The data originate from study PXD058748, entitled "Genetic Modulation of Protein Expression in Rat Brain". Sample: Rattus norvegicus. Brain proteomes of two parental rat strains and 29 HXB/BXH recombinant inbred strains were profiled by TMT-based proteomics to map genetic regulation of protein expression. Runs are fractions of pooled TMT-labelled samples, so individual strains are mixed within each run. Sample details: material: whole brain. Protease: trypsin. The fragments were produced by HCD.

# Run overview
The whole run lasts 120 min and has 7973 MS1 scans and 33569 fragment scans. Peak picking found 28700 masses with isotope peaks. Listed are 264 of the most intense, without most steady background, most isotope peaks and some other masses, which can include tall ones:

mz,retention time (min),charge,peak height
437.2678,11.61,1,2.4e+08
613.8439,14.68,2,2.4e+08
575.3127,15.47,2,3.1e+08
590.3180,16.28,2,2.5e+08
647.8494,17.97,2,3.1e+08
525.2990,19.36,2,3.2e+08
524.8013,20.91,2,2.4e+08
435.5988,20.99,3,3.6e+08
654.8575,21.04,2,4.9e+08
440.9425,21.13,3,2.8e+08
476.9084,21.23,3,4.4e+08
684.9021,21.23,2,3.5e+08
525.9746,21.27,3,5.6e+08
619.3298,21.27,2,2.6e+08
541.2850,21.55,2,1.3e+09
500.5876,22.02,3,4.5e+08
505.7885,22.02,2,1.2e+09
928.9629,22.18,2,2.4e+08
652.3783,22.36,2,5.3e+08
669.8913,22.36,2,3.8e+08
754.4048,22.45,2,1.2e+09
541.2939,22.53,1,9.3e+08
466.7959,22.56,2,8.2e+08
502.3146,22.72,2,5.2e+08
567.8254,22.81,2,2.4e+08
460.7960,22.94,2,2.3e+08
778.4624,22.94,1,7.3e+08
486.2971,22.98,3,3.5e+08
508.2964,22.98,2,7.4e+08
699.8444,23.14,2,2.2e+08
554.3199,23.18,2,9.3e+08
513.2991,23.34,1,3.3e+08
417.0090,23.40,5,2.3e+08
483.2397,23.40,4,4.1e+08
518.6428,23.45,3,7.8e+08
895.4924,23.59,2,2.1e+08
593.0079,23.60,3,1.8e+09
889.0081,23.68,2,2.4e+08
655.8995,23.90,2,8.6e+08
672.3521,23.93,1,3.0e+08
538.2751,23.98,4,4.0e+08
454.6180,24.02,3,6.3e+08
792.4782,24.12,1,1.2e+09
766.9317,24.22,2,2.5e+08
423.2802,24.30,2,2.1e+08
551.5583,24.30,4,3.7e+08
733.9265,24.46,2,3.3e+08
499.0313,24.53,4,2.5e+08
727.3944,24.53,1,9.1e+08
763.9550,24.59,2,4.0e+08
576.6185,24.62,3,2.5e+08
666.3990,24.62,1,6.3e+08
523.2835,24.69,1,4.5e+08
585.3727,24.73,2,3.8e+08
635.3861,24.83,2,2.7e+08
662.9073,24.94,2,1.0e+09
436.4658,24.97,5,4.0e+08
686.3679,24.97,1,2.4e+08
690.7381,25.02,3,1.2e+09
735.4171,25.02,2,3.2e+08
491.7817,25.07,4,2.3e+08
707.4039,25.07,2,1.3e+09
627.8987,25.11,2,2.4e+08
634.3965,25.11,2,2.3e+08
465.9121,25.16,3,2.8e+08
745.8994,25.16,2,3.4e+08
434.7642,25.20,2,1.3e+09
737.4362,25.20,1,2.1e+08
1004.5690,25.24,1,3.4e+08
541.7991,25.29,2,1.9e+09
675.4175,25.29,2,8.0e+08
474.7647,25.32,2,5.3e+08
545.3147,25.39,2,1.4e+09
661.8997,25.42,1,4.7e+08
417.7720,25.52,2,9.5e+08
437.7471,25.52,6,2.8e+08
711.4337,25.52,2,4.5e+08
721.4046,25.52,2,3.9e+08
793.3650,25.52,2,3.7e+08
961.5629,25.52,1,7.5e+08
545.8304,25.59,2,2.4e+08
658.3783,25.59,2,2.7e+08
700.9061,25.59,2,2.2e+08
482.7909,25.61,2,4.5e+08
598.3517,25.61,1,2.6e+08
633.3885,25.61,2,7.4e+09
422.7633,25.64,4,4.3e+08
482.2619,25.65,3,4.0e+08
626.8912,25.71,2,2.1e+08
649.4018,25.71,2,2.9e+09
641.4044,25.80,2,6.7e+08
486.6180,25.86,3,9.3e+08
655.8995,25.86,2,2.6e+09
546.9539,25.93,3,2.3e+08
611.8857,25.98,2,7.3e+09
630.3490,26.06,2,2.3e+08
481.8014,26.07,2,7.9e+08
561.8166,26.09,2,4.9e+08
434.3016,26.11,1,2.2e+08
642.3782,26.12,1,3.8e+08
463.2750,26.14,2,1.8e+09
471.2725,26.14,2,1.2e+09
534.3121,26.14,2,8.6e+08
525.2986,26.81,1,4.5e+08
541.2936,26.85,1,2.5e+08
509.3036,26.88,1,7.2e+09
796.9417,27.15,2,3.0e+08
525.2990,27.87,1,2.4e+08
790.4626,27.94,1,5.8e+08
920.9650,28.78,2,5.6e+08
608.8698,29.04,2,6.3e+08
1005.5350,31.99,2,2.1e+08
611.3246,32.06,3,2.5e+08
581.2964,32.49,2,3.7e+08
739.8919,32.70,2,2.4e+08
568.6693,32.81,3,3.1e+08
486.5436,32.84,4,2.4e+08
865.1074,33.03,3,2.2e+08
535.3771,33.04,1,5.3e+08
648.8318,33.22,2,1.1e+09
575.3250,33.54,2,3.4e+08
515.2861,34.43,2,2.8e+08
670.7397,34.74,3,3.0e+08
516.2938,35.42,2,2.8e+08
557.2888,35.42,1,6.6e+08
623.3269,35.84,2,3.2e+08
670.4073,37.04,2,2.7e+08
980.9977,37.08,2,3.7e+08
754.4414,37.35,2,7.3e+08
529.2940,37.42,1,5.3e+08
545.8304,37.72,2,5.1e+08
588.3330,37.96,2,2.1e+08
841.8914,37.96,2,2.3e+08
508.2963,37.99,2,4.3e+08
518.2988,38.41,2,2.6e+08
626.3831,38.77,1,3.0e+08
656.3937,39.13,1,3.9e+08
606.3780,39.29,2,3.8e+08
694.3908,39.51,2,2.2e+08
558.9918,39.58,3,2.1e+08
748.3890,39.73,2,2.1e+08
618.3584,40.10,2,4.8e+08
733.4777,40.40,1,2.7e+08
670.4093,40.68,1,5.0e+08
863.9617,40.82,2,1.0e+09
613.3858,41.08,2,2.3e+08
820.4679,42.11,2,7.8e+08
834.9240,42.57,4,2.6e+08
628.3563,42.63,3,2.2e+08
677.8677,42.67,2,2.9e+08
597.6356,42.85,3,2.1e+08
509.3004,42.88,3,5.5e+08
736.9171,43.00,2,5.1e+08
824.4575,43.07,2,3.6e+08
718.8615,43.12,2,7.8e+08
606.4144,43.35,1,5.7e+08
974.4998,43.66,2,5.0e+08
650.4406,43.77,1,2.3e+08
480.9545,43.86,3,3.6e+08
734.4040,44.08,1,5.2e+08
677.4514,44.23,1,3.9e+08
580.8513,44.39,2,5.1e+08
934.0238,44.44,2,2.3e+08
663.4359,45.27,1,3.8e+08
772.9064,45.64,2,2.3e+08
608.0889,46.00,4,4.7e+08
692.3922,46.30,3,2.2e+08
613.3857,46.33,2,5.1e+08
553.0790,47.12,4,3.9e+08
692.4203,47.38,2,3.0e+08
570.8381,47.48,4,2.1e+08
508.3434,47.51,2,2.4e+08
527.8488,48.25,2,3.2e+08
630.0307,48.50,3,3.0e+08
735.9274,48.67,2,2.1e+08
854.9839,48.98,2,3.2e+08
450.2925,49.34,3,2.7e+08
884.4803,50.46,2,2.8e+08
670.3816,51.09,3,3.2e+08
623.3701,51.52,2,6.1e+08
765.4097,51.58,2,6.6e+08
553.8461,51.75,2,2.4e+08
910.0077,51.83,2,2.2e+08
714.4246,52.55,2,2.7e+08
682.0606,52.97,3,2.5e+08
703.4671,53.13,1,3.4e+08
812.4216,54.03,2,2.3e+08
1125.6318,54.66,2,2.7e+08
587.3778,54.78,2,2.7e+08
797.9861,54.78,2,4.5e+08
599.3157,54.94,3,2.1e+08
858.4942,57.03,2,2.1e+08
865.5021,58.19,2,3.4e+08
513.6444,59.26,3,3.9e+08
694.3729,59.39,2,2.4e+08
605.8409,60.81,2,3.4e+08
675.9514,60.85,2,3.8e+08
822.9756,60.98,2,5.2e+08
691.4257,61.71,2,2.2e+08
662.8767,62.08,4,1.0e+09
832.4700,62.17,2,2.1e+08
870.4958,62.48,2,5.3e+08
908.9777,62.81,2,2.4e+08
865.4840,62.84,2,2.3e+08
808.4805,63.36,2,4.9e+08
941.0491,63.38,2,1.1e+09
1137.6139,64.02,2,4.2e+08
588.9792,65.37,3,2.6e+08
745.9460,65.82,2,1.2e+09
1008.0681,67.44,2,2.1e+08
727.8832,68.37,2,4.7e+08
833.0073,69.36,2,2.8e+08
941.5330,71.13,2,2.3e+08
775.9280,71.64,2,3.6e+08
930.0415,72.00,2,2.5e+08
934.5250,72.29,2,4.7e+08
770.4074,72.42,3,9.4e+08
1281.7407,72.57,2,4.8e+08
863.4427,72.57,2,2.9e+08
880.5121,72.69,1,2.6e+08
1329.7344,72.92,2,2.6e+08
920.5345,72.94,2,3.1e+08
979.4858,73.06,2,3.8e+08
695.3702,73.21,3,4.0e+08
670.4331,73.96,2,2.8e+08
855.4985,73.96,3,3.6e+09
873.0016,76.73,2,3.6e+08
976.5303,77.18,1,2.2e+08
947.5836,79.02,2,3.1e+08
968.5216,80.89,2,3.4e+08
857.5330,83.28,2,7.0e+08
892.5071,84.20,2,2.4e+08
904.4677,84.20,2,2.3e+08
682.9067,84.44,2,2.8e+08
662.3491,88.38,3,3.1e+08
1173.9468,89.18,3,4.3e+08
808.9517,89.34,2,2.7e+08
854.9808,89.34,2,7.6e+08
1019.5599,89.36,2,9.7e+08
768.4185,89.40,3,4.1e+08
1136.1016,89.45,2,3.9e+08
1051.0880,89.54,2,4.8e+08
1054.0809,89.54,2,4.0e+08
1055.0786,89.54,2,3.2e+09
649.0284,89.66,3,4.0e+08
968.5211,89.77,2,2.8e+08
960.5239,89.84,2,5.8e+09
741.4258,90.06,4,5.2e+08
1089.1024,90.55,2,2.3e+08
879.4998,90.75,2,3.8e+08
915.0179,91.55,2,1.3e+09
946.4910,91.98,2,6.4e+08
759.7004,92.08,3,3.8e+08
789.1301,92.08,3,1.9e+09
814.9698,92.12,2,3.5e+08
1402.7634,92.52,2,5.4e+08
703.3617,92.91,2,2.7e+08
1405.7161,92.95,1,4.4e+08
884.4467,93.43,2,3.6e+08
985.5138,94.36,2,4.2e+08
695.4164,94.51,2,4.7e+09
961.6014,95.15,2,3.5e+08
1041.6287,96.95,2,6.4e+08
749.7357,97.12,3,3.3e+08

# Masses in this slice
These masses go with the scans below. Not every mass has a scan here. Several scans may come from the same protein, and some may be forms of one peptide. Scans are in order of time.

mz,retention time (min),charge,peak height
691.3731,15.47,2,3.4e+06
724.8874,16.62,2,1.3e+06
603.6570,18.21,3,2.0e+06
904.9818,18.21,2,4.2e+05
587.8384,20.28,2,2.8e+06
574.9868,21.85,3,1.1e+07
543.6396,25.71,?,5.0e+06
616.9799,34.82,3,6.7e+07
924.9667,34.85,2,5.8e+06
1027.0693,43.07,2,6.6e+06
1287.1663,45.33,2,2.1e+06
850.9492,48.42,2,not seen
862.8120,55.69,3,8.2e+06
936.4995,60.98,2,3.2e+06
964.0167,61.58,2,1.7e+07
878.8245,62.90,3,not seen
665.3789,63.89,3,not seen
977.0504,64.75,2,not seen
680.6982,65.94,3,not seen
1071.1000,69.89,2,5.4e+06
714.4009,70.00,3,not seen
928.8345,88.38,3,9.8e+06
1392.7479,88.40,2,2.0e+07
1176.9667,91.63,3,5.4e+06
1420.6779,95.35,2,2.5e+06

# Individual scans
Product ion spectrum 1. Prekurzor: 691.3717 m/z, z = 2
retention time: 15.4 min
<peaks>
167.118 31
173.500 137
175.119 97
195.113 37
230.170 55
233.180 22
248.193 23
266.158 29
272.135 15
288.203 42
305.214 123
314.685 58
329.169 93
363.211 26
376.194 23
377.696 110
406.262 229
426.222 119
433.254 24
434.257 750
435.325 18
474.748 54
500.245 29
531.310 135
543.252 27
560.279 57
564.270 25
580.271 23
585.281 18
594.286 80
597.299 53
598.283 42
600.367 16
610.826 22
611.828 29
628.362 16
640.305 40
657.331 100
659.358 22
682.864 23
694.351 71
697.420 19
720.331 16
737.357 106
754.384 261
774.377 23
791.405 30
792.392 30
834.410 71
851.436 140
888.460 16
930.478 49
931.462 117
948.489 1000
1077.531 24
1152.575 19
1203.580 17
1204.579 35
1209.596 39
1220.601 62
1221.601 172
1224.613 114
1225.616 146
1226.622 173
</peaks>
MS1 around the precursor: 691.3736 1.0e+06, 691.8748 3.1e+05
Fragment matches: 175.119 is y1, 376.194 is y3, 560.279 is y5, 657.331 is y6, 329.169 is y6^2, 754.384 is y7, 377.696 is y7^2, 851.436 is y8, 426.222 is y8^2, 948.489 is y9, 474.748 is y9^2, 434.257 is b1, 531.310 is b2, 628.362 is b3, 272.135 is y2-17, 543.252 is y5-17, 640.305 is y6-17, 737.357 is y7-17, 834.410 is y8-17, 930.478 is y9-18, 931.462 is y9-17, 406.262 is a1, 600.367 is a3, 682.864 is precursor-17^2, 167.118 is PP-28 internal, 195.113 is PP internal, 580.271 is PPPSSN internal, 305.214 is cleaved tag
First choice: (+304.21)-EPPPPPSSNR [almost certain]

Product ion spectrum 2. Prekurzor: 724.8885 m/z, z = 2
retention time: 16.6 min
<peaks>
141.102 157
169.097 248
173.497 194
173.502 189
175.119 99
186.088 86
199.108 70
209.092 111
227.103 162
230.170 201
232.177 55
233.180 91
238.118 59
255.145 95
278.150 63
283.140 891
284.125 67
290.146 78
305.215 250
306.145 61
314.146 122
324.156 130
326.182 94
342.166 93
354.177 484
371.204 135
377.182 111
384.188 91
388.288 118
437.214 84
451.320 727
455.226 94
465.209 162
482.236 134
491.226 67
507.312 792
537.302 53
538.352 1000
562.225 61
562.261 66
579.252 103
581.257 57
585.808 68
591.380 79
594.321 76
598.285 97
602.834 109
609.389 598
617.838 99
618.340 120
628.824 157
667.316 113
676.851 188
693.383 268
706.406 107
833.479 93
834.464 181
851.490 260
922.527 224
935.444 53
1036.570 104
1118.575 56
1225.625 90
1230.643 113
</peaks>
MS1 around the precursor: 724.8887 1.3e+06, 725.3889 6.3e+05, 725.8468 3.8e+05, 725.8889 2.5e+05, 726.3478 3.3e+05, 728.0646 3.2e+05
Fragment matches: 451.320 is y1, 538.352 is y2, 609.389 is y3, 851.490 is y5, 922.527 is y6, 1036.570 is y7, 602.834 is y9^2, 342.166 is b3, 598.285 is b6, 591.380 is y3-18, 706.406 is y4-17, 833.479 is y5-18, 834.464 is y5-17, 594.321 is y9-17^2, 227.103 is b2-18, 324.156 is b3-18, 581.257 is b6-17, 283.140 is PAN internal, 314.146 is NAQ internal, 354.177 is PANA internal, 384.188 is TPAN internal, 482.236 is PANAQ internal, 305.215 is cleaved tag
First choice: (+42.01)-TTPANAQNASK(+304.21) [almost certain]

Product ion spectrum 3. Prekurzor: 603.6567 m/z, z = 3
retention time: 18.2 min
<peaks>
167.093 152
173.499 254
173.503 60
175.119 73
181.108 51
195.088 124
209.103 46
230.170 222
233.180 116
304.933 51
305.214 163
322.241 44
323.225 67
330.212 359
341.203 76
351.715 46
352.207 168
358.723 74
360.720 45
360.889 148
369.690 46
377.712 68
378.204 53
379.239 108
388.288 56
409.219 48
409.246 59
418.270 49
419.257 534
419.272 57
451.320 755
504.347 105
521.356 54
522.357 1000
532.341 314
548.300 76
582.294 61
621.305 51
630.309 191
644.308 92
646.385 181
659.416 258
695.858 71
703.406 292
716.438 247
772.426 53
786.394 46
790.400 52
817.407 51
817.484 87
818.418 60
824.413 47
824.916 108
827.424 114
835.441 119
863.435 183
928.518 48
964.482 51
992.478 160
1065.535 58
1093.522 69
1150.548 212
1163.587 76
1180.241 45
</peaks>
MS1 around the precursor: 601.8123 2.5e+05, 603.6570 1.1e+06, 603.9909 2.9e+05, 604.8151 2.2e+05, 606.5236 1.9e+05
Fragment matches: 451.320 is y1, 522.357 is y2, 659.416 is y3, 330.212 is y3^2, 716.438 is y4, 358.723 is y4^2, 817.484 is y5, 409.246 is y5^2, 1163.587 is y8, 582.294 is y8^2, 695.858 is y10^2, 419.257 is b1, 532.341 is b2, 646.385 is b3, 703.406 is b4, 863.435 is b5, 992.478 is b6, 1093.522 is b7, 1150.548 is b8, 644.308 is b9^2, 928.518 is y6-18, 630.309 is y9-18^2, 504.347 is a2, 835.441 is a5, 964.482 is a6, 1065.535 is a7, 167.093 is GH-28 internal, 181.108 is HA-28 internal, 195.088 is GH internal, 209.103 is HA internal, 305.214 is cleaved tag
First choice: (+304.21)-NLNGC(+57.02)ETGHAK(+304.21) [almost certain]

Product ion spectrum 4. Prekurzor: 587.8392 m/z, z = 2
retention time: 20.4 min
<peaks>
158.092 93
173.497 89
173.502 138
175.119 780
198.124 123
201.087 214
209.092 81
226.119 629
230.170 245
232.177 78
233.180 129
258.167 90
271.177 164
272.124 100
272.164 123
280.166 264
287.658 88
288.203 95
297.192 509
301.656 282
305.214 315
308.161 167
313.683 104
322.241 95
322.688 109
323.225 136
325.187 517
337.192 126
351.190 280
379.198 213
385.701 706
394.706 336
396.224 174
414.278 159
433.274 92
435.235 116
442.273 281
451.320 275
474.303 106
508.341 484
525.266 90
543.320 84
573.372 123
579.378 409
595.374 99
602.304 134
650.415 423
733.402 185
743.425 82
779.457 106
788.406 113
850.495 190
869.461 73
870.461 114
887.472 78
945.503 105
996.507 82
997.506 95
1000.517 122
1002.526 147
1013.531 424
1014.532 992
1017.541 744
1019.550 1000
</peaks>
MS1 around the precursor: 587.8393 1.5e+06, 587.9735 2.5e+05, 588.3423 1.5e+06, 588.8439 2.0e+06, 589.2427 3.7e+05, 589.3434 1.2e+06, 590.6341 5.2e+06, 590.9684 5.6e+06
Fragment matches: 175.119 is y1, 288.203 is y2, 474.303 is y4, 573.372 is y5, 733.402 is y6, 442.273 is b1, 602.304 is b2, 788.406 is b4, 394.706 is b4^2, 887.472 is b5, 158.092 is y1-17, 271.177 is y2-17, 385.701 is b4-18^2, 869.461 is b5-18, 435.235 is b5-18^2, 414.278 is a1, 305.214 is cleaved tag
First choice: (+304.21)-HC(+57.02)VSVLR [almost certain]

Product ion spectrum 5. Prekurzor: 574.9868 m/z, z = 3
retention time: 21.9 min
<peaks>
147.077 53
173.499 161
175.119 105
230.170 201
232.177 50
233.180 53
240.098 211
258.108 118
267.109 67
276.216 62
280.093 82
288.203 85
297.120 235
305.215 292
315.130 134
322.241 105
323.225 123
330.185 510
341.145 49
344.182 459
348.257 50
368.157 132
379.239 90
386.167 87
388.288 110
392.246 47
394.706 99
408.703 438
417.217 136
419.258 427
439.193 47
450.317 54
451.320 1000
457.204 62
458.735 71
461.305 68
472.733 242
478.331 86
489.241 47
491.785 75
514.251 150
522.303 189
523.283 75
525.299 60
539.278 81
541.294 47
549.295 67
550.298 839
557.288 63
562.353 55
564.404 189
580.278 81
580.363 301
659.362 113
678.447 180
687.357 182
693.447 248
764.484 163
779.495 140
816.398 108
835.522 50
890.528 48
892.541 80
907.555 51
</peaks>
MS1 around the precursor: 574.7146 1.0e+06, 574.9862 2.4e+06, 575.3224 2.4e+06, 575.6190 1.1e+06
Fragment matches: 451.320 is y1, 564.404 is y2, 678.447 is y3, 779.495 is y4, 907.555 is y5, 419.258 is b1, 550.298 is b2, 687.357 is b3, 344.182 is b3^2, 816.398 is b4, 408.703 is b4^2, 472.733 is b5^2, 580.278 is b7^2, 890.528 is y5-17, 514.251 is b6-18^2, 522.303 is a2, 659.362 is a3, 240.098 is EQ-18 internal, 258.108 is EQ internal, 267.109 is HE internal, 305.215 is cleaved tag
First choice: (+304.21)-NMHEQTNIK(+304.21) [almost certain]

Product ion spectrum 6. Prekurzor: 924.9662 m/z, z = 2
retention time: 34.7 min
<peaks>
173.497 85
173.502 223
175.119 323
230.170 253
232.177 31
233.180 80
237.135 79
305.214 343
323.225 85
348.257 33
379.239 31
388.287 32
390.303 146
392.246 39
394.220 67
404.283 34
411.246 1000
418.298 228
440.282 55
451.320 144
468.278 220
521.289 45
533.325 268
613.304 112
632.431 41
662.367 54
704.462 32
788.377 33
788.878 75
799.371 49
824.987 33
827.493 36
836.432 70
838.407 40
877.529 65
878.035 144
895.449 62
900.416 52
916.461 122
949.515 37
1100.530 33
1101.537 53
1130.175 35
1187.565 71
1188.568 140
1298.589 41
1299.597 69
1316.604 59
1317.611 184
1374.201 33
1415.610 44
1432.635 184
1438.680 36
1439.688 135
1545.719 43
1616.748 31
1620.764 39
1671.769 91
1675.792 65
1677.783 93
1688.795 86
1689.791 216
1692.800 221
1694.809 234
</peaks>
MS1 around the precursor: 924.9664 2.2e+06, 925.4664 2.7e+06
Fragment matches: 175.119 is y1, 411.246 is y3, 613.304 is y5, 799.371 is y7, 900.416 is y8, 1100.530 is y10, 1187.565 is y11, 1316.604 is y12, 418.298 is b1, 533.325 is b2, 662.367 is b3, 836.432 is b5, 949.515 is b6, 1438.680 is b11, 788.377 is b12^2, 394.220 is y3-17, 1298.589 is y12-18, 390.303 is a1, 916.461 is precursor-17^2, 237.135 is HV internal, 305.214 is cleaved tag
First choice: (+304.21)-IDESSLTGESDHVR [almost certain]

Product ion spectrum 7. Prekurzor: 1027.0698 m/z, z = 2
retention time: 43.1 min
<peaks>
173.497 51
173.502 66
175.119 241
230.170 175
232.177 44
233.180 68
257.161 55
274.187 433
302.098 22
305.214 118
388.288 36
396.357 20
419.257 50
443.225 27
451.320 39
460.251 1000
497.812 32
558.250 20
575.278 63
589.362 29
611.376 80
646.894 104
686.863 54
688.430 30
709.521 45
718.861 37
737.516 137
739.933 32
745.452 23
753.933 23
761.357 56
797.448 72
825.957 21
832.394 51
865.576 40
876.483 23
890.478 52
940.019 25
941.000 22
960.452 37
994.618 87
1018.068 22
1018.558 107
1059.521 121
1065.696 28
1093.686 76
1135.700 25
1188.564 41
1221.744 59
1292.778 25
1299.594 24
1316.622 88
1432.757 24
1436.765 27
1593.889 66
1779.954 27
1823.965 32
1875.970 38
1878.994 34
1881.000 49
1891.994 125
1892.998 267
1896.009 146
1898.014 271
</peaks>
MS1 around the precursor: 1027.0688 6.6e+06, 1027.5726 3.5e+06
Fragment matches: 175.119 is y1, 274.187 is y2, 460.251 is y4, 575.278 is y5, 761.357 is y6, 832.394 is y7, 960.452 is y8, 1059.521 is y9, 1188.564 is y10, 1316.622 is y11, 737.516 is b1, 865.576 is b2, 994.618 is b3, 1093.686 is b4, 1221.744 is b5, 1292.778 is b6, 646.894 is b6^2, 739.933 is b7^2, 1593.889 is b8, 797.448 is b8^2, 825.957 is b9^2, 1779.954 is b10, 890.478 is b10^2, 940.019 is b11^2, 257.161 is y2-17, 443.225 is y4-17, 558.250 is y5-17, 1299.594 is y11-17, 709.521 is a1, 1065.696 is a4, 1018.068 is precursor-18^2, 1018.558 is precursor-17^2, 302.098 is DGE internal, 305.214 is cleaved tag
First choice: (+304.21)-K(+304.21)QEVQAWDGEVR [almost certain]

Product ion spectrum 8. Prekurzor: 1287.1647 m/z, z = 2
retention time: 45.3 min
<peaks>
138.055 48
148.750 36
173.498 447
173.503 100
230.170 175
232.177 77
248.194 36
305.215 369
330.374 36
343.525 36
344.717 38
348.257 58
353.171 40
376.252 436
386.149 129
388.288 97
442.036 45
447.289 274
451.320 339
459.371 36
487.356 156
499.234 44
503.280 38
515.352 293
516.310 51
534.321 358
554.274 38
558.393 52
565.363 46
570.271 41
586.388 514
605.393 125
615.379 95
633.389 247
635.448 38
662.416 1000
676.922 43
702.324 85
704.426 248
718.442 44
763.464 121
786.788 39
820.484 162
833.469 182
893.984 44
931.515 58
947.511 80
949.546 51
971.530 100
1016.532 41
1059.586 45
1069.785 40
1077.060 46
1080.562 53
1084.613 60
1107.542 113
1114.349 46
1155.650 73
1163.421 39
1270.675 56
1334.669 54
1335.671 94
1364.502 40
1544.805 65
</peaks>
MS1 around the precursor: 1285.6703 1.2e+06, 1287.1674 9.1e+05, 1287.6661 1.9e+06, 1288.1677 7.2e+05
Fragment matches: 451.320 is y1, 565.363 is y2, 662.416 is y3, 763.464 is y4, 820.484 is y5, 376.252 is b1, 447.289 is b2, 534.321 is b3, 633.389 is b4, 704.426 is b5, 833.469 is b6, 947.511 is b7, 1107.542 is b8, 1334.669 is b10, 931.515 is y6-17, 516.310 is b3-18, 615.379 is b4-18, 348.257 is a1, 605.393 is a4, 305.215 is cleaved tag
First choice: (+304.21)-AASVAENC(+57.02)INYQQGTPNK(+304.21) [almost certain]

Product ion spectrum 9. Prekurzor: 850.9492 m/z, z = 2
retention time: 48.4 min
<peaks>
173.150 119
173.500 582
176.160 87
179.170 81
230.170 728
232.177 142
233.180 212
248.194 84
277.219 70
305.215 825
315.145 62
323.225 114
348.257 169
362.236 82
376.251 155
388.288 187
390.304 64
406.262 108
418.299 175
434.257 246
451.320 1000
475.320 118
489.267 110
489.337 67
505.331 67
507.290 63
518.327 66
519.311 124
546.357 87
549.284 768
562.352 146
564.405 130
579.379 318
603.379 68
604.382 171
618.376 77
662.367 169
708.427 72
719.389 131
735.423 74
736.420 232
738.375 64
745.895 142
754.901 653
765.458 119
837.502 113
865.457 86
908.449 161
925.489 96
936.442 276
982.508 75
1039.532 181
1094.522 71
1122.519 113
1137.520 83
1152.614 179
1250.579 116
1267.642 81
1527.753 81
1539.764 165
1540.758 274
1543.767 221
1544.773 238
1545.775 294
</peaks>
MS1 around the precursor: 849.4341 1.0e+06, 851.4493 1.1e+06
Fragment matches: 451.320 is y1, 579.379 is y2, 765.458 is y3, 925.489 is y4, 982.508 is y5, 1039.532 is y6, 1152.614 is y7, 1267.642 is y8, 434.257 is b1, 549.284 is b2, 662.367 is b3, 719.389 is b4, 936.442 is b6, 1122.519 is b7, 1250.579 is b8, 562.352 is y2-17, 406.262 is a1, 908.449 is a6, 1094.522 is a7, 305.215 is cleaved tag
First choice: (+304.21)-EDLGGC(+57.02)WQK(+304.21) [almost certain]

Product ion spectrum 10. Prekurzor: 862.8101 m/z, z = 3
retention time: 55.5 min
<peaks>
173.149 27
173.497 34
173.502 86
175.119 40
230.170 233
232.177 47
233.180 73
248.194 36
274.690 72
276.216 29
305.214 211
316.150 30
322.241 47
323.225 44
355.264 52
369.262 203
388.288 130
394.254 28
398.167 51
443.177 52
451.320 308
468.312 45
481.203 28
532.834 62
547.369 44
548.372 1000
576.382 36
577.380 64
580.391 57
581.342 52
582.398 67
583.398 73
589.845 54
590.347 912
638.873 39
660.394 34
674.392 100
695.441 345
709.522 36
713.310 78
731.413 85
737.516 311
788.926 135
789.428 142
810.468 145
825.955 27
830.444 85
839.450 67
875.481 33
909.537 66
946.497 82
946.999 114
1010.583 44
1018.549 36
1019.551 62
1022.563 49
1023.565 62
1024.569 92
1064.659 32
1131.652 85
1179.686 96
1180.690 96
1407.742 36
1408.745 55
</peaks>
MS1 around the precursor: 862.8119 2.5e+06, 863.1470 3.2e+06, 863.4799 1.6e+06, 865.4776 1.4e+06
Fragment matches: 451.320 is y1, 548.372 is y2, 274.690 is y2^2, 695.441 is y3, 810.468 is y4, 909.537 is y5, 1010.583 is y6, 1407.742 is y10, 737.516 is b1, 369.262 is b1^2, 468.312 is b3^2, 1064.659 is b4, 532.834 is b4^2, 1179.686 is b5, 590.347 is b5^2, 638.873 is b6^2, 674.392 is b7^2, 731.413 is b8^2, 788.926 is b9^2, 839.450 is b10^2, 946.497 is b12^2, 581.342 is b5-18^2, 830.444 is b10-18^2, 709.522 is a1, 316.150 is DTV internal, 398.167 is DPAN internal, 443.177 is PTED internal, 305.214 is cleaved tag, 789.428 is b9^2 M+1, 946.999 is b12^2 M+1, 1180.690 is b5 M+1, 1408.745 is y10 M+1
First choice: (+304.21)-K(+304.21)PTEDPANDTVDFPK(+304.21) [almost certain]

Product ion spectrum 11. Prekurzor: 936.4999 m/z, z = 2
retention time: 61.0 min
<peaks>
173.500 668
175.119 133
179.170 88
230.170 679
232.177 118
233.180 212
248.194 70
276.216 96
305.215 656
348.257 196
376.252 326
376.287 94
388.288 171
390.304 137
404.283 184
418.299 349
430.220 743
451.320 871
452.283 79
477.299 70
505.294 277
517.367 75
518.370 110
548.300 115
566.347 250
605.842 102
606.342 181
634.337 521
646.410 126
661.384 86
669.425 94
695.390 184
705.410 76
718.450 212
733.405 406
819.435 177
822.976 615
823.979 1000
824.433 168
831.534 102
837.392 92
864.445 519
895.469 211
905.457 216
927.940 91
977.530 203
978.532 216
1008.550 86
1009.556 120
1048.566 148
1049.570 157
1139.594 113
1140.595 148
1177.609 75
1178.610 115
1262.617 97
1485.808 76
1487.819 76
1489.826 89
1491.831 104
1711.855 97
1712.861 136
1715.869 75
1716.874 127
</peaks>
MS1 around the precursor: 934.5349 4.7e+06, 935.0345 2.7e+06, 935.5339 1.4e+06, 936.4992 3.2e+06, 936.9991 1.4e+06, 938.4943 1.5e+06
Fragment matches: 451.320 is y1, 566.347 is y2, 695.390 is y3, 824.433 is y4, 895.469 is y5, 1008.550 is y6, 1139.594 is y7, 376.252 is b1, 505.294 is b2, 634.337 is b3, 733.405 is b4, 864.445 is b5, 977.530 is b6, 1048.566 is b7, 1177.609 is b8, 348.257 is a1, 477.299 is a2, 606.342 is a3, 705.410 is a4, 305.215 is cleaved tag, 978.532 is b6 M+1, 1049.570 is b7 M+1, 1140.595 is y7 M+1
First choice: (+304.21)-AEEVMLAEEDK(+304.21) [almost certain]

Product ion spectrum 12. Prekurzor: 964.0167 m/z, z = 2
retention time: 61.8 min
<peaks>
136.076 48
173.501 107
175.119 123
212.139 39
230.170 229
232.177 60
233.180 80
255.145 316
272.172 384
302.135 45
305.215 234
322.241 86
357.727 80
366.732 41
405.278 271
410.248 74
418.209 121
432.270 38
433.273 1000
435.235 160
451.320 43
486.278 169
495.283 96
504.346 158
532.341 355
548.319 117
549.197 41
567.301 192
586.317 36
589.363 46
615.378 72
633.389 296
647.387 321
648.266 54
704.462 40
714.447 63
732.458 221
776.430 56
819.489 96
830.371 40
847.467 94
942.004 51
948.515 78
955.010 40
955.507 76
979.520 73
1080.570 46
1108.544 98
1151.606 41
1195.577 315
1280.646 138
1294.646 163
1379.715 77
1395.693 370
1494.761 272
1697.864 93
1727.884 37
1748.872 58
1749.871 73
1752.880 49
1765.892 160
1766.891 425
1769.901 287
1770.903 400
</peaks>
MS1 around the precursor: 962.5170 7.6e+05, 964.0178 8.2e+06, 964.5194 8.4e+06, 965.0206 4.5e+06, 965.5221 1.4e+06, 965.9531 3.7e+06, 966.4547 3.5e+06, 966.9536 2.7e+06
Fragment matches: 175.119 is y1, 272.172 is y2, 435.235 is y3, 548.319 is y4, 647.387 is y5, 776.430 is y6, 847.467 is y7, 948.515 is y8, 1108.544 is y9, 1195.577 is y10, 1294.646 is y11, 1395.693 is y12, 1494.761 is y13, 433.273 is b1, 532.341 is b2, 633.389 is b3, 732.458 is b4, 819.489 is b5, 979.520 is b6, 1080.570 is b7, 1151.606 is b8, 1280.646 is b9, 1379.715 is b10, 255.145 is y2-17, 418.209 is y3-17, 615.378 is b3-18, 714.447 is b4-18, 405.278 is a1, 504.346 is a2, 704.462 is a4, 955.010 is precursor-18^2, 955.507 is precursor-17^2, 302.135 is TAE internal, 136.076 is imm(Y), 305.215 is cleaved tag
First choice: (+304.21)-QVTVSC(+57.02)TAEVLYPR [almost certain]

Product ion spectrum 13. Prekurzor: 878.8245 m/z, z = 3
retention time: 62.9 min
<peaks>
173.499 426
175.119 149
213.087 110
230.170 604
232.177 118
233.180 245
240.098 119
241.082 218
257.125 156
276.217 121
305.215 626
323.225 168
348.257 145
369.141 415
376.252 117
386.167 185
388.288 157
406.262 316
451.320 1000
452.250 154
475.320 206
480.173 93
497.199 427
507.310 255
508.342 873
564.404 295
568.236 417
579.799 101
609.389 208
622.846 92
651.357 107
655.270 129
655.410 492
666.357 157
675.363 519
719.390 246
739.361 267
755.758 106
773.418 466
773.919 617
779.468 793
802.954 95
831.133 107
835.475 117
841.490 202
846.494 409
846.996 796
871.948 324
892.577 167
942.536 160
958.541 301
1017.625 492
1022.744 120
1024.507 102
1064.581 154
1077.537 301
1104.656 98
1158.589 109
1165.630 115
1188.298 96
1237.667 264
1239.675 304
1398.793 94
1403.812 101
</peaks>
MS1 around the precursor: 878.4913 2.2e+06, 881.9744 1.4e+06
Fragment matches: 451.320 is y1, 508.342 is y2, 609.389 is y3, 892.577 is y6, 1104.656 is y8, 779.468 is y12^2, 958.541 is y16^2, 1064.581 is y18^2, 406.262 is b1, 507.310 is b2, 719.390 is b4, 1077.537 is b8, 871.948 is b14^2, 305.215 is cleaved tag
First choice: (+304.21)-TTPDGSVDSRPLPDVALTGK(+304.21) [highly likely]

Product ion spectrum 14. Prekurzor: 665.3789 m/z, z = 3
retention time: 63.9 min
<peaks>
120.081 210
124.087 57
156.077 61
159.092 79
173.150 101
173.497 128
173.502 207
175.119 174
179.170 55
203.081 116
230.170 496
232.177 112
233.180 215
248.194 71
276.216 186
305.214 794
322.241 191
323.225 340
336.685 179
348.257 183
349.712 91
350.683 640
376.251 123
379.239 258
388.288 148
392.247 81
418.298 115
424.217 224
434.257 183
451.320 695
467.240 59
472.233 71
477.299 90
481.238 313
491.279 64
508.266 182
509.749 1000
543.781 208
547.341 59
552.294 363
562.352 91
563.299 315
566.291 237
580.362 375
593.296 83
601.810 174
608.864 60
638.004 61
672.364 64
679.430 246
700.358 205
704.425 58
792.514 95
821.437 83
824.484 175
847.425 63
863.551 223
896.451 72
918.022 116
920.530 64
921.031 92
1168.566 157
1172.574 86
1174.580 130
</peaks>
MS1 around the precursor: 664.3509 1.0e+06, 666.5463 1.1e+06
Fragment matches: 451.320 is y1, 580.362 is y2, 679.430 is y3, 792.514 is y4, 863.551 is y5, 434.257 is b1, 563.299 is b2, 700.358 is b3, 350.683 is b3^2, 847.425 is b4, 424.217 is b4^2, 481.238 is b5^2, 509.749 is b6^2, 566.291 is b7^2, 601.810 is b8^2, 562.352 is y2-18, 472.233 is b5-18^2, 593.296 is b8-17^2, 672.364 is a3, 120.081 is imm(F), 305.214 is cleaved tag
First choice: (+304.21)-EEHFNGIALVEK(+304.21) [almost certain]

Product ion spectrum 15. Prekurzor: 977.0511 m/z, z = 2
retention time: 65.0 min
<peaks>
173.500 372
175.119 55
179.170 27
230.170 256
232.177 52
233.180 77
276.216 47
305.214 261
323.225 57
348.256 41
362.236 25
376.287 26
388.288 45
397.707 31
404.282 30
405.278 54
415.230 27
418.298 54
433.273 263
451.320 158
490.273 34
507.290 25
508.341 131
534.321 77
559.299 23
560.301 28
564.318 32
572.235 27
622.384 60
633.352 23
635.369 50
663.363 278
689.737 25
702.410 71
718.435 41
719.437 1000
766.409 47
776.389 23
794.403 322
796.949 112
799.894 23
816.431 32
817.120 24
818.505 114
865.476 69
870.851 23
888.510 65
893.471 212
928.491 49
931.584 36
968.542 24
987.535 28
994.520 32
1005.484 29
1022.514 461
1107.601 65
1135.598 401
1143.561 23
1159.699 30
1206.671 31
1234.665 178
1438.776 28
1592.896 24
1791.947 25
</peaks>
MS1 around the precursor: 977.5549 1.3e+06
Fragment matches: 451.320 is y1, 508.341 is y2, 622.384 is y3, 719.437 is y4, 818.505 is y5, 931.584 is y6, 1159.699 is y8, 433.273 is b1, 534.321 is b2, 663.363 is b3, 794.403 is b4, 893.471 is b5, 1022.514 is b6, 1135.598 is b7, 1234.665 is b8, 702.410 is y4-17, 776.389 is b4-18, 1005.484 is b6-17, 405.278 is a1, 635.369 is a3, 766.409 is a4, 865.476 is a5, 994.520 is a6, 1107.601 is a7, 1206.671 is a8, 968.542 is precursor-17^2, 305.214 is cleaved tag
First choice: (+304.21)-QTEMVELVPNGK(+304.21) [almost certain]

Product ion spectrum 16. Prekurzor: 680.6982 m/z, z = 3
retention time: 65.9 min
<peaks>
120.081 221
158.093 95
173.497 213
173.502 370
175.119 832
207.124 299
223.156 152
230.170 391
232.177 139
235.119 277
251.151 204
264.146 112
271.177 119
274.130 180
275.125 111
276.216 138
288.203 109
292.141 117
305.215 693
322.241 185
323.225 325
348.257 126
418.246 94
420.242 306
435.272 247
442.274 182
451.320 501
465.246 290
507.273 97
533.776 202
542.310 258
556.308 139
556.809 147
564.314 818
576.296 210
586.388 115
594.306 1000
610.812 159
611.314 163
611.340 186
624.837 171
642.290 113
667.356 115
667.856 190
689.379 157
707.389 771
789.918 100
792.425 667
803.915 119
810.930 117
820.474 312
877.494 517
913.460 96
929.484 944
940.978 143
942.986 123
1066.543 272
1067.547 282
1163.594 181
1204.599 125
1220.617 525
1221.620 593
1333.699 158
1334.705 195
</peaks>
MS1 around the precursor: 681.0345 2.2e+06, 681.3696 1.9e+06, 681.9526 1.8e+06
Fragment matches: 175.119 is y1, 288.203 is y2, 435.272 is y3, 564.314 is y4, 792.425 is y6, 929.484 is y7, 465.246 is y7^2, 1066.543 is y8, 533.776 is y8^2, 1163.594 is y9, 1220.617 is y10, 610.812 is y10^2, 1333.699 is y11, 667.356 is y11^2, 810.930 is y14^2, 420.242 is b1, 507.273 is b2, 594.306 is b3, 707.389 is b4, 820.474 is b5, 877.494 is b6, 556.308 is b8^2, 624.837 is b9^2, 158.093 is y1-17, 271.177 is y2-17, 418.246 is y3-17, 576.296 is b3-18, 689.379 is b4-18, 207.124 is PH-28 internal, 223.156 is HL-28 internal, 235.119 is PH internal, 251.151 is HL internal, 275.125 is HH internal, 292.141 is GPH internal, 120.081 is imm(F), 305.215 is cleaved tag, 556.809 is b8^2 M+1, 611.314 is y10^2 M+1, 1067.547 is y8 M+1, 1221.620 is y10 M+1, 1334.705 is y11 M+1
First choice: (+304.21)-DSSILGPHHLDEFIR [almost certain]

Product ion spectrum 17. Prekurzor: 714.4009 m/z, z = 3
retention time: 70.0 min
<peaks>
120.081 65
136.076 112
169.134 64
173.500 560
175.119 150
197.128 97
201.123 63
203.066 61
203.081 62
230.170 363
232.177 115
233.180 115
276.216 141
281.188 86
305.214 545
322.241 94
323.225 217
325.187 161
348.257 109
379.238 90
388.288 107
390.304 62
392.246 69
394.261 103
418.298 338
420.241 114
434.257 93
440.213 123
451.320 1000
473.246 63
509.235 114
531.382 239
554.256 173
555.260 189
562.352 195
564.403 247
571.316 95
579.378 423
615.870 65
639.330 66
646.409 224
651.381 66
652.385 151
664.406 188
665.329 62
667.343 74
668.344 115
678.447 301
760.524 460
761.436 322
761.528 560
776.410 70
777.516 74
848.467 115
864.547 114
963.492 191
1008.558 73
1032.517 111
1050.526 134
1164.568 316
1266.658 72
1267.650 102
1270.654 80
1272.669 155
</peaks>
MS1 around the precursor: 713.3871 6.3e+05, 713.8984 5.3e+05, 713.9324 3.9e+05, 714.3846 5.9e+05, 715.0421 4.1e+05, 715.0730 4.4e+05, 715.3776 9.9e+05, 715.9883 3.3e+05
Fragment matches: 451.320 is y1, 579.378 is y2, 678.447 is y3, 777.516 is y4, 864.547 is y5, 418.298 is b1, 531.382 is b2, 646.409 is b3, 761.436 is b4, 848.467 is b5, 963.492 is b6, 1050.526 is b7, 1164.568 is b8, 562.352 is y2-17, 1032.517 is b7-18, 390.304 is a1, 305.214 is cleaved tag
First choice: (+304.21)-ILDDSDSNISVVQK(+304.21) [almost certain]

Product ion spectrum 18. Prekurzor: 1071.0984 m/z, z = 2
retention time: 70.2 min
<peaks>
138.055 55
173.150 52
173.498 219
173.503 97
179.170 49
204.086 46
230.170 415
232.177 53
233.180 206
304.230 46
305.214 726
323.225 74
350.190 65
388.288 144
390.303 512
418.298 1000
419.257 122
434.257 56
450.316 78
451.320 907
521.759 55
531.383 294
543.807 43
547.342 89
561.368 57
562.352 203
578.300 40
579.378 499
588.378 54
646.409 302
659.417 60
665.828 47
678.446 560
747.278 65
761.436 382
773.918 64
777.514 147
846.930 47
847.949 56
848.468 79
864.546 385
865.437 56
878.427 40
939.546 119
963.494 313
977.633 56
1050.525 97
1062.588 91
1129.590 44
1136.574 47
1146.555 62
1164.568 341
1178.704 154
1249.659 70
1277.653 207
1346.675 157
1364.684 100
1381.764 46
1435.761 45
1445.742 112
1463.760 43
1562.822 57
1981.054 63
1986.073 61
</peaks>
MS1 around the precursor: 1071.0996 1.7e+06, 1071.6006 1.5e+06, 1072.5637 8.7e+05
The same neutral mass as scan 17, at another charge and at about the same time. Shared peaks include scan 17's b6, b7, b8, y1, y2, y3, y4 and y5.
Fragment matches: 451.320 is y1, 579.378 is y2, 678.446 is y3, 777.514 is y4, 864.546 is y5, 977.633 is y6, 1178.704 is y8, 418.298 is b1, 531.383 is b2, 646.409 is b3, 761.436 is b4, 848.468 is b5, 963.494 is b6, 1050.525 is b7, 1164.568 is b8, 1277.653 is b9, 1364.684 is b10, 1463.760 is b11, 1562.822 is b12, 561.368 is y2-18, 562.352 is y2-17, 1146.555 is b8-18, 1346.675 is b10-18, 1445.742 is b11-18, 390.303 is a1, 1136.574 is a8, 1249.659 is a9, 1435.761 is a11, 1062.588 is precursor-17^2, 305.214 is cleaved tag
First choice: (+304.21)-ILDDSDSNISVVQK(+304.21) [almost certain]

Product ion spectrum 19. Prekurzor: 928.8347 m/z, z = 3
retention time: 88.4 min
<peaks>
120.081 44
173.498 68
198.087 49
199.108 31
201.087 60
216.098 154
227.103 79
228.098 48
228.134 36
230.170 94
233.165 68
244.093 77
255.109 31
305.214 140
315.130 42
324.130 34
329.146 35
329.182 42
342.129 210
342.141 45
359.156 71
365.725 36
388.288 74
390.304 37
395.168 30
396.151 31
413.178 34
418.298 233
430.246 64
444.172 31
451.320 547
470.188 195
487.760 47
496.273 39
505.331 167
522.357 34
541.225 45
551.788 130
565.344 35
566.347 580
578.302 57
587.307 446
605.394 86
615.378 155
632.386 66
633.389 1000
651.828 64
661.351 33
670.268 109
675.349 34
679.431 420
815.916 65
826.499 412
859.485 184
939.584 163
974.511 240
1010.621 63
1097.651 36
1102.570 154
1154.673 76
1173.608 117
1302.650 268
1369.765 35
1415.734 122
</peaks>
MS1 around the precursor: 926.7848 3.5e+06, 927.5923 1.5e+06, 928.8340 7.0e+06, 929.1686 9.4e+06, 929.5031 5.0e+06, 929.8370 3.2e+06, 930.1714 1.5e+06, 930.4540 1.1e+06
Fragment matches: 451.320 is y1, 566.347 is y2, 679.431 is y3, 826.499 is y4, 939.584 is y5, 1010.621 is y6, 1097.651 is y7, 1154.673 is y8, 1369.765 is y10, 418.298 is b1, 505.331 is b2, 633.389 is b3, 859.485 is b5, 974.511 is b6, 1102.570 is b7, 1173.608 is b8, 1302.650 is b9, 1415.734 is b10, 615.378 is b3-18, 390.304 is a1, 605.394 is a3, 198.087 is SQ-18 internal, 199.108 is PE-28 internal, 201.087 is AE internal, 216.098 is SQ internal, 227.103 is PE internal, 228.134 is IN internal, 244.093 is DQ internal, 315.130 is DQA internal, 329.146 is QAE internal, 329.182 is INT internal, 342.129 is PED internal, 444.172 is EDQA internal, 470.188 is QPED internal, 541.225 is PEDQA internal, 670.268 is PEDQAE internal, 120.081 is imm(F), 305.214 is cleaved tag
First choice: (+304.21)-LSQPEDQAEINTGSALFIDK(+304.21) [almost certain]

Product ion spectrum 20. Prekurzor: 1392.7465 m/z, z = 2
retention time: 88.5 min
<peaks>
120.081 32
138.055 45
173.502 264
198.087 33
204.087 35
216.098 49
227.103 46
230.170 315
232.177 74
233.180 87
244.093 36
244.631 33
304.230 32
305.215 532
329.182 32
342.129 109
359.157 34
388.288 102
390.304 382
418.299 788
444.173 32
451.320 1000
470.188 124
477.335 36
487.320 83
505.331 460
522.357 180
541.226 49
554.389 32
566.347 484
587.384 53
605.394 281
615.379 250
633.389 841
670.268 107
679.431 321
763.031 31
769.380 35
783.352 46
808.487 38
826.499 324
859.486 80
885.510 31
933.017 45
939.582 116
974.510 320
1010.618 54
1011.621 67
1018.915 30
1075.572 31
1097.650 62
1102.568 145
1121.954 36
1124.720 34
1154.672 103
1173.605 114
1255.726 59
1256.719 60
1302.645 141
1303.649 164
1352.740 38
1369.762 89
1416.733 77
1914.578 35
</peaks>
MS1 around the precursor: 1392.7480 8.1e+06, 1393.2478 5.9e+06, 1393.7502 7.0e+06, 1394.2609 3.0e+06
Same neutral mass as scan 19, in a different charge state and at about the same time. Shared peaks include that scan's y2, y3, y4, y5, y6, y7, y8 and y10.
Fragment matches: 451.320 is y1, 566.347 is y2, 679.431 is y3, 826.499 is y4, 939.582 is y5, 1010.618 is y6, 1097.650 is y7, 1154.672 is y8, 1255.726 is y9, 1369.762 is y10, 418.299 is b1, 505.331 is b2, 633.389 is b3, 859.486 is b5, 974.510 is b6, 1102.568 is b7, 1173.605 is b8, 1302.645 is b9, 808.487 is y4-18, 1352.740 is y10-17, 487.320 is b2-18, 615.379 is b3-18, 390.304 is a1, 477.335 is a2, 605.394 is a3, 198.087 is SQ-18 internal, 216.098 is SQ internal, 227.103 is PE internal, 244.093 is DQ internal, 329.182 is INT internal, 342.129 is PED internal, 444.173 is EDQA internal, 470.188 is QPED internal, 541.226 is PEDQA internal, 670.268 is PEDQAE internal, 120.081 is imm(F), 305.215 is cleaved tag, 1011.621 is y6 M+1, 1256.719 is y9 M+1, 1303.649 is b9 M+1
First choice: (+304.21)-LSQPEDQAEINTGSALFIDK(+304.21) [almost certain]

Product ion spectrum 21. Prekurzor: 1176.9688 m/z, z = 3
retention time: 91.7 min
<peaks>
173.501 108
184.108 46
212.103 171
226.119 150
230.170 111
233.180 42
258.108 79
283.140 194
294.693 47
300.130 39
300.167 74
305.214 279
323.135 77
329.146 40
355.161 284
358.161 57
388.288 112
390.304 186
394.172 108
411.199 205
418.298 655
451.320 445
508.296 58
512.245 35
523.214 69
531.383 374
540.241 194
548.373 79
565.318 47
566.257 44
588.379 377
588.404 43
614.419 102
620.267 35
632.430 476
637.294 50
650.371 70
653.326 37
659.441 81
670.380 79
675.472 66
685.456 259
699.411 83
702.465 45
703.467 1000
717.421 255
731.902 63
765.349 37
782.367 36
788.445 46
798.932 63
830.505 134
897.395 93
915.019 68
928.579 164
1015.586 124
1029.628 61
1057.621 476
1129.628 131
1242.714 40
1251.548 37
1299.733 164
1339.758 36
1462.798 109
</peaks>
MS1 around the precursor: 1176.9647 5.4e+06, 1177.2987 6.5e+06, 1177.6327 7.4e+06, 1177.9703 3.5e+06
Fragment matches: 451.320 is y1, 588.379 is y2, 294.693 is y2^2, 717.421 is y3, 830.505 is y4, 1015.586 is y6, 508.296 is y6^2, 1129.628 is y7, 565.318 is y7^2, 1242.714 is y8, 1299.733 is y9, 650.371 is y9^2, 1462.798 is y10, 731.902 is y10^2, 788.445 is y11^2, 418.298 is b1, 531.383 is b2, 632.430 is b3, 703.467 is b4, 928.579 is b6, 1057.621 is b7, 1339.758 is b10, 699.411 is y3-18, 614.419 is b3-18, 685.456 is b4-18, 390.304 is a1, 675.472 is a4, 1029.628 is a7, 184.108 is PN-28 internal, 212.103 is PN internal, 226.119 is PQ internal, 258.108 is QE internal, 283.140 is PNA internal, 300.130 is NGQ internal, 329.146 is AQE internal, 355.161 is PQE internal, 358.161 is IED internal, 411.199 is PNAQ internal, 540.241 is PNAQE internal, 566.257 is PQEPN internal, 637.294 is PQEPNA internal, 653.326 is PNAQEI internal, 305.214 is cleaved tag
First choice: (+304.21)-ILTAPQEPNAQEIEDIYGLNGQIEHK(+304.21) [almost certain]

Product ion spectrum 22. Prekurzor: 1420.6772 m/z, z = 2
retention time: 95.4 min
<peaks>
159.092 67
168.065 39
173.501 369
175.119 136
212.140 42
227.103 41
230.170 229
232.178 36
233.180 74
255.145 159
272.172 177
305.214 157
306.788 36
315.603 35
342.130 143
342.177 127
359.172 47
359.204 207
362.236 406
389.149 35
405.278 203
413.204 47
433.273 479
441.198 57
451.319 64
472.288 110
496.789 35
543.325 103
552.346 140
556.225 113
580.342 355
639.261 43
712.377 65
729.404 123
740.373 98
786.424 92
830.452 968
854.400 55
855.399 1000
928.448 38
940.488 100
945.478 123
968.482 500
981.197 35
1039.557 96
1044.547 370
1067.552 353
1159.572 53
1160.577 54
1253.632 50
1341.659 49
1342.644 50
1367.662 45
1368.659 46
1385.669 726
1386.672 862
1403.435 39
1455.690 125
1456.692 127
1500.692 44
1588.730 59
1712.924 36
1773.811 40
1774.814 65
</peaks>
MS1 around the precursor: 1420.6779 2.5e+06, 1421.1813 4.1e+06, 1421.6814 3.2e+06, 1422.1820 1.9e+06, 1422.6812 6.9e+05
Fragment matches: 175.119 is y1, 272.172 is y2, 359.204 is y3, 472.288 is y4, 543.325 is y5, 729.404 is y6, 830.452 is y7, 945.478 is y8, 1044.547 is y9, 1159.572 is y10, 1385.669 is y12, 1500.692 is y13, 1773.811 is y15, 362.236 is b1, 433.273 is b2, 580.342 is b3, 740.373 is b4, 855.399 is b5, 968.482 is b6, 1067.552 is b7, 1253.632 is b8, 1455.690 is b10, 255.145 is y2-17, 342.177 is y3-17, 712.377 is y6-17, 928.448 is y8-17, 1367.662 is y12-18, 405.278 is a2, 552.346 is a3, 940.488 is a6, 1039.557 is a7, 227.103 is PE internal, 342.130 is DPE internal, 359.172 is TWA internal, 389.149 is C(+57.02)DL internal, 441.198 is PEDV internal, 556.225 is PEDVD internal, 159.092 is imm(W), 305.214 is cleaved tag, 1160.577 is y10 M+1, 1368.659 is y12-18 M+1, 1386.672 is y12 M+1, 1456.692 is b10 M+1, 1774.814 is y15 M+1
First choice: (+304.21)-GAFC(+57.02)DLVWSDPEDVDTWAISPR [almost certain]

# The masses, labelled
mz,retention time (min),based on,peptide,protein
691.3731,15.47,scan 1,(+304.21)-EPPPPPSSNR,Ocrl
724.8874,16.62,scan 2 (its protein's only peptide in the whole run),(+42.01)-TTPANAQNASK(+304.21),Ring1 (rests on one peptide)
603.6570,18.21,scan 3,(+304.21)-NLNGC(+57.02)ETGHAK(+304.21),Macrod2
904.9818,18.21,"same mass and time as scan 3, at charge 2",(+304.21)-NLNGC(+57.02)ETGHAK(+304.21),Macrod2
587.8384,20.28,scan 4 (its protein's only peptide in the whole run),(+304.21)-HC(+57.02)VSVLR,Llgl1 (rests on one peptide)
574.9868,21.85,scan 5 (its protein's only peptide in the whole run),(+304.21)-NMHEQTNIK(+304.21),Pitpnc1 (rests on one peptide)
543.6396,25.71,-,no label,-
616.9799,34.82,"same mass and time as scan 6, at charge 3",(+304.21)-IDESSLTGESDHVR,Atp2b3
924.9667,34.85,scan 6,(+304.21)-IDESSLTGESDHVR,Atp2b3
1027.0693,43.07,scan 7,(+304.21)-K(+304.21)QEVQAWDGEVR,Usp5
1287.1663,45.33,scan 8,(+304.21)-AASVAENC(+57.02)INYQQGTPNK(+304.21),Lxn
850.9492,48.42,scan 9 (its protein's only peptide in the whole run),(+304.21)-EDLGGC(+57.02)WQK(+304.21),Ccdc85b (rests on one peptide)
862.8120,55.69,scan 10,(+304.21)-K(+304.21)PTEDPANDTVDFPK(+304.21),Ctnnd1
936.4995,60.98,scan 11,(+304.21)-AEEVMLAEEDK(+304.21),Cacna1b
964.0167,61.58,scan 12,(+304.21)-QVTVSC(+57.02)TAEVLYPR,Lxn
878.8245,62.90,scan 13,(+304.21)-TTPDGSVDSRPLPDVALTGK(+304.21),Pcdh7
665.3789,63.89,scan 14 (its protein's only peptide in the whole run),(+304.21)-EEHFNGIALVEK(+304.21),Akr7a3 (rests on one peptide)
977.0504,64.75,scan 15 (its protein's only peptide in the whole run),(+304.21)-QTEMVELVPNGK(+304.21),Slc38a3 (rests on one peptide)
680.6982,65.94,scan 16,(+304.21)-DSSILGPHHLDEFIR,Cacna1b
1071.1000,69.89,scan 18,(+304.21)-ILDDSDSNISVVQK(+304.21),Ranbp2
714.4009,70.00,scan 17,(+304.21)-ILDDSDSNISVVQK(+304.21),Ranbp2
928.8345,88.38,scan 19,(+304.21)-LSQPEDQAEINTGSALFIDK(+304.21),Serpina3k
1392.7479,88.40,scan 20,(+304.21)-LSQPEDQAEINTGSALFIDK(+304.21),Serpina3k
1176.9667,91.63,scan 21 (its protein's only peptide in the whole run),(+304.21)-ILTAPQEPNAQEIEDIYGLNGQIEHK(+304.21),Ldah (rests on one peptide)
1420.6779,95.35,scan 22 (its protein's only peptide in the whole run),(+304.21)-GAFC(+57.02)DLVWSDPEDVDTWAISPR,Ppp6c (rests on one peptide)

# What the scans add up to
- Scans 8 and 12: 2 peptides of Latexin (Lxn, Q64361). These scans cover residues 14-31 and 66-79 of its 223 residues.
- Scans 11 and 16: 2 peptides of Voltage-dependent N-type calcium channel subunit alpha-1B (Cacna1b, Q02294). These scans cover residues 395-405 and 1717-1731 of its 2336 residues.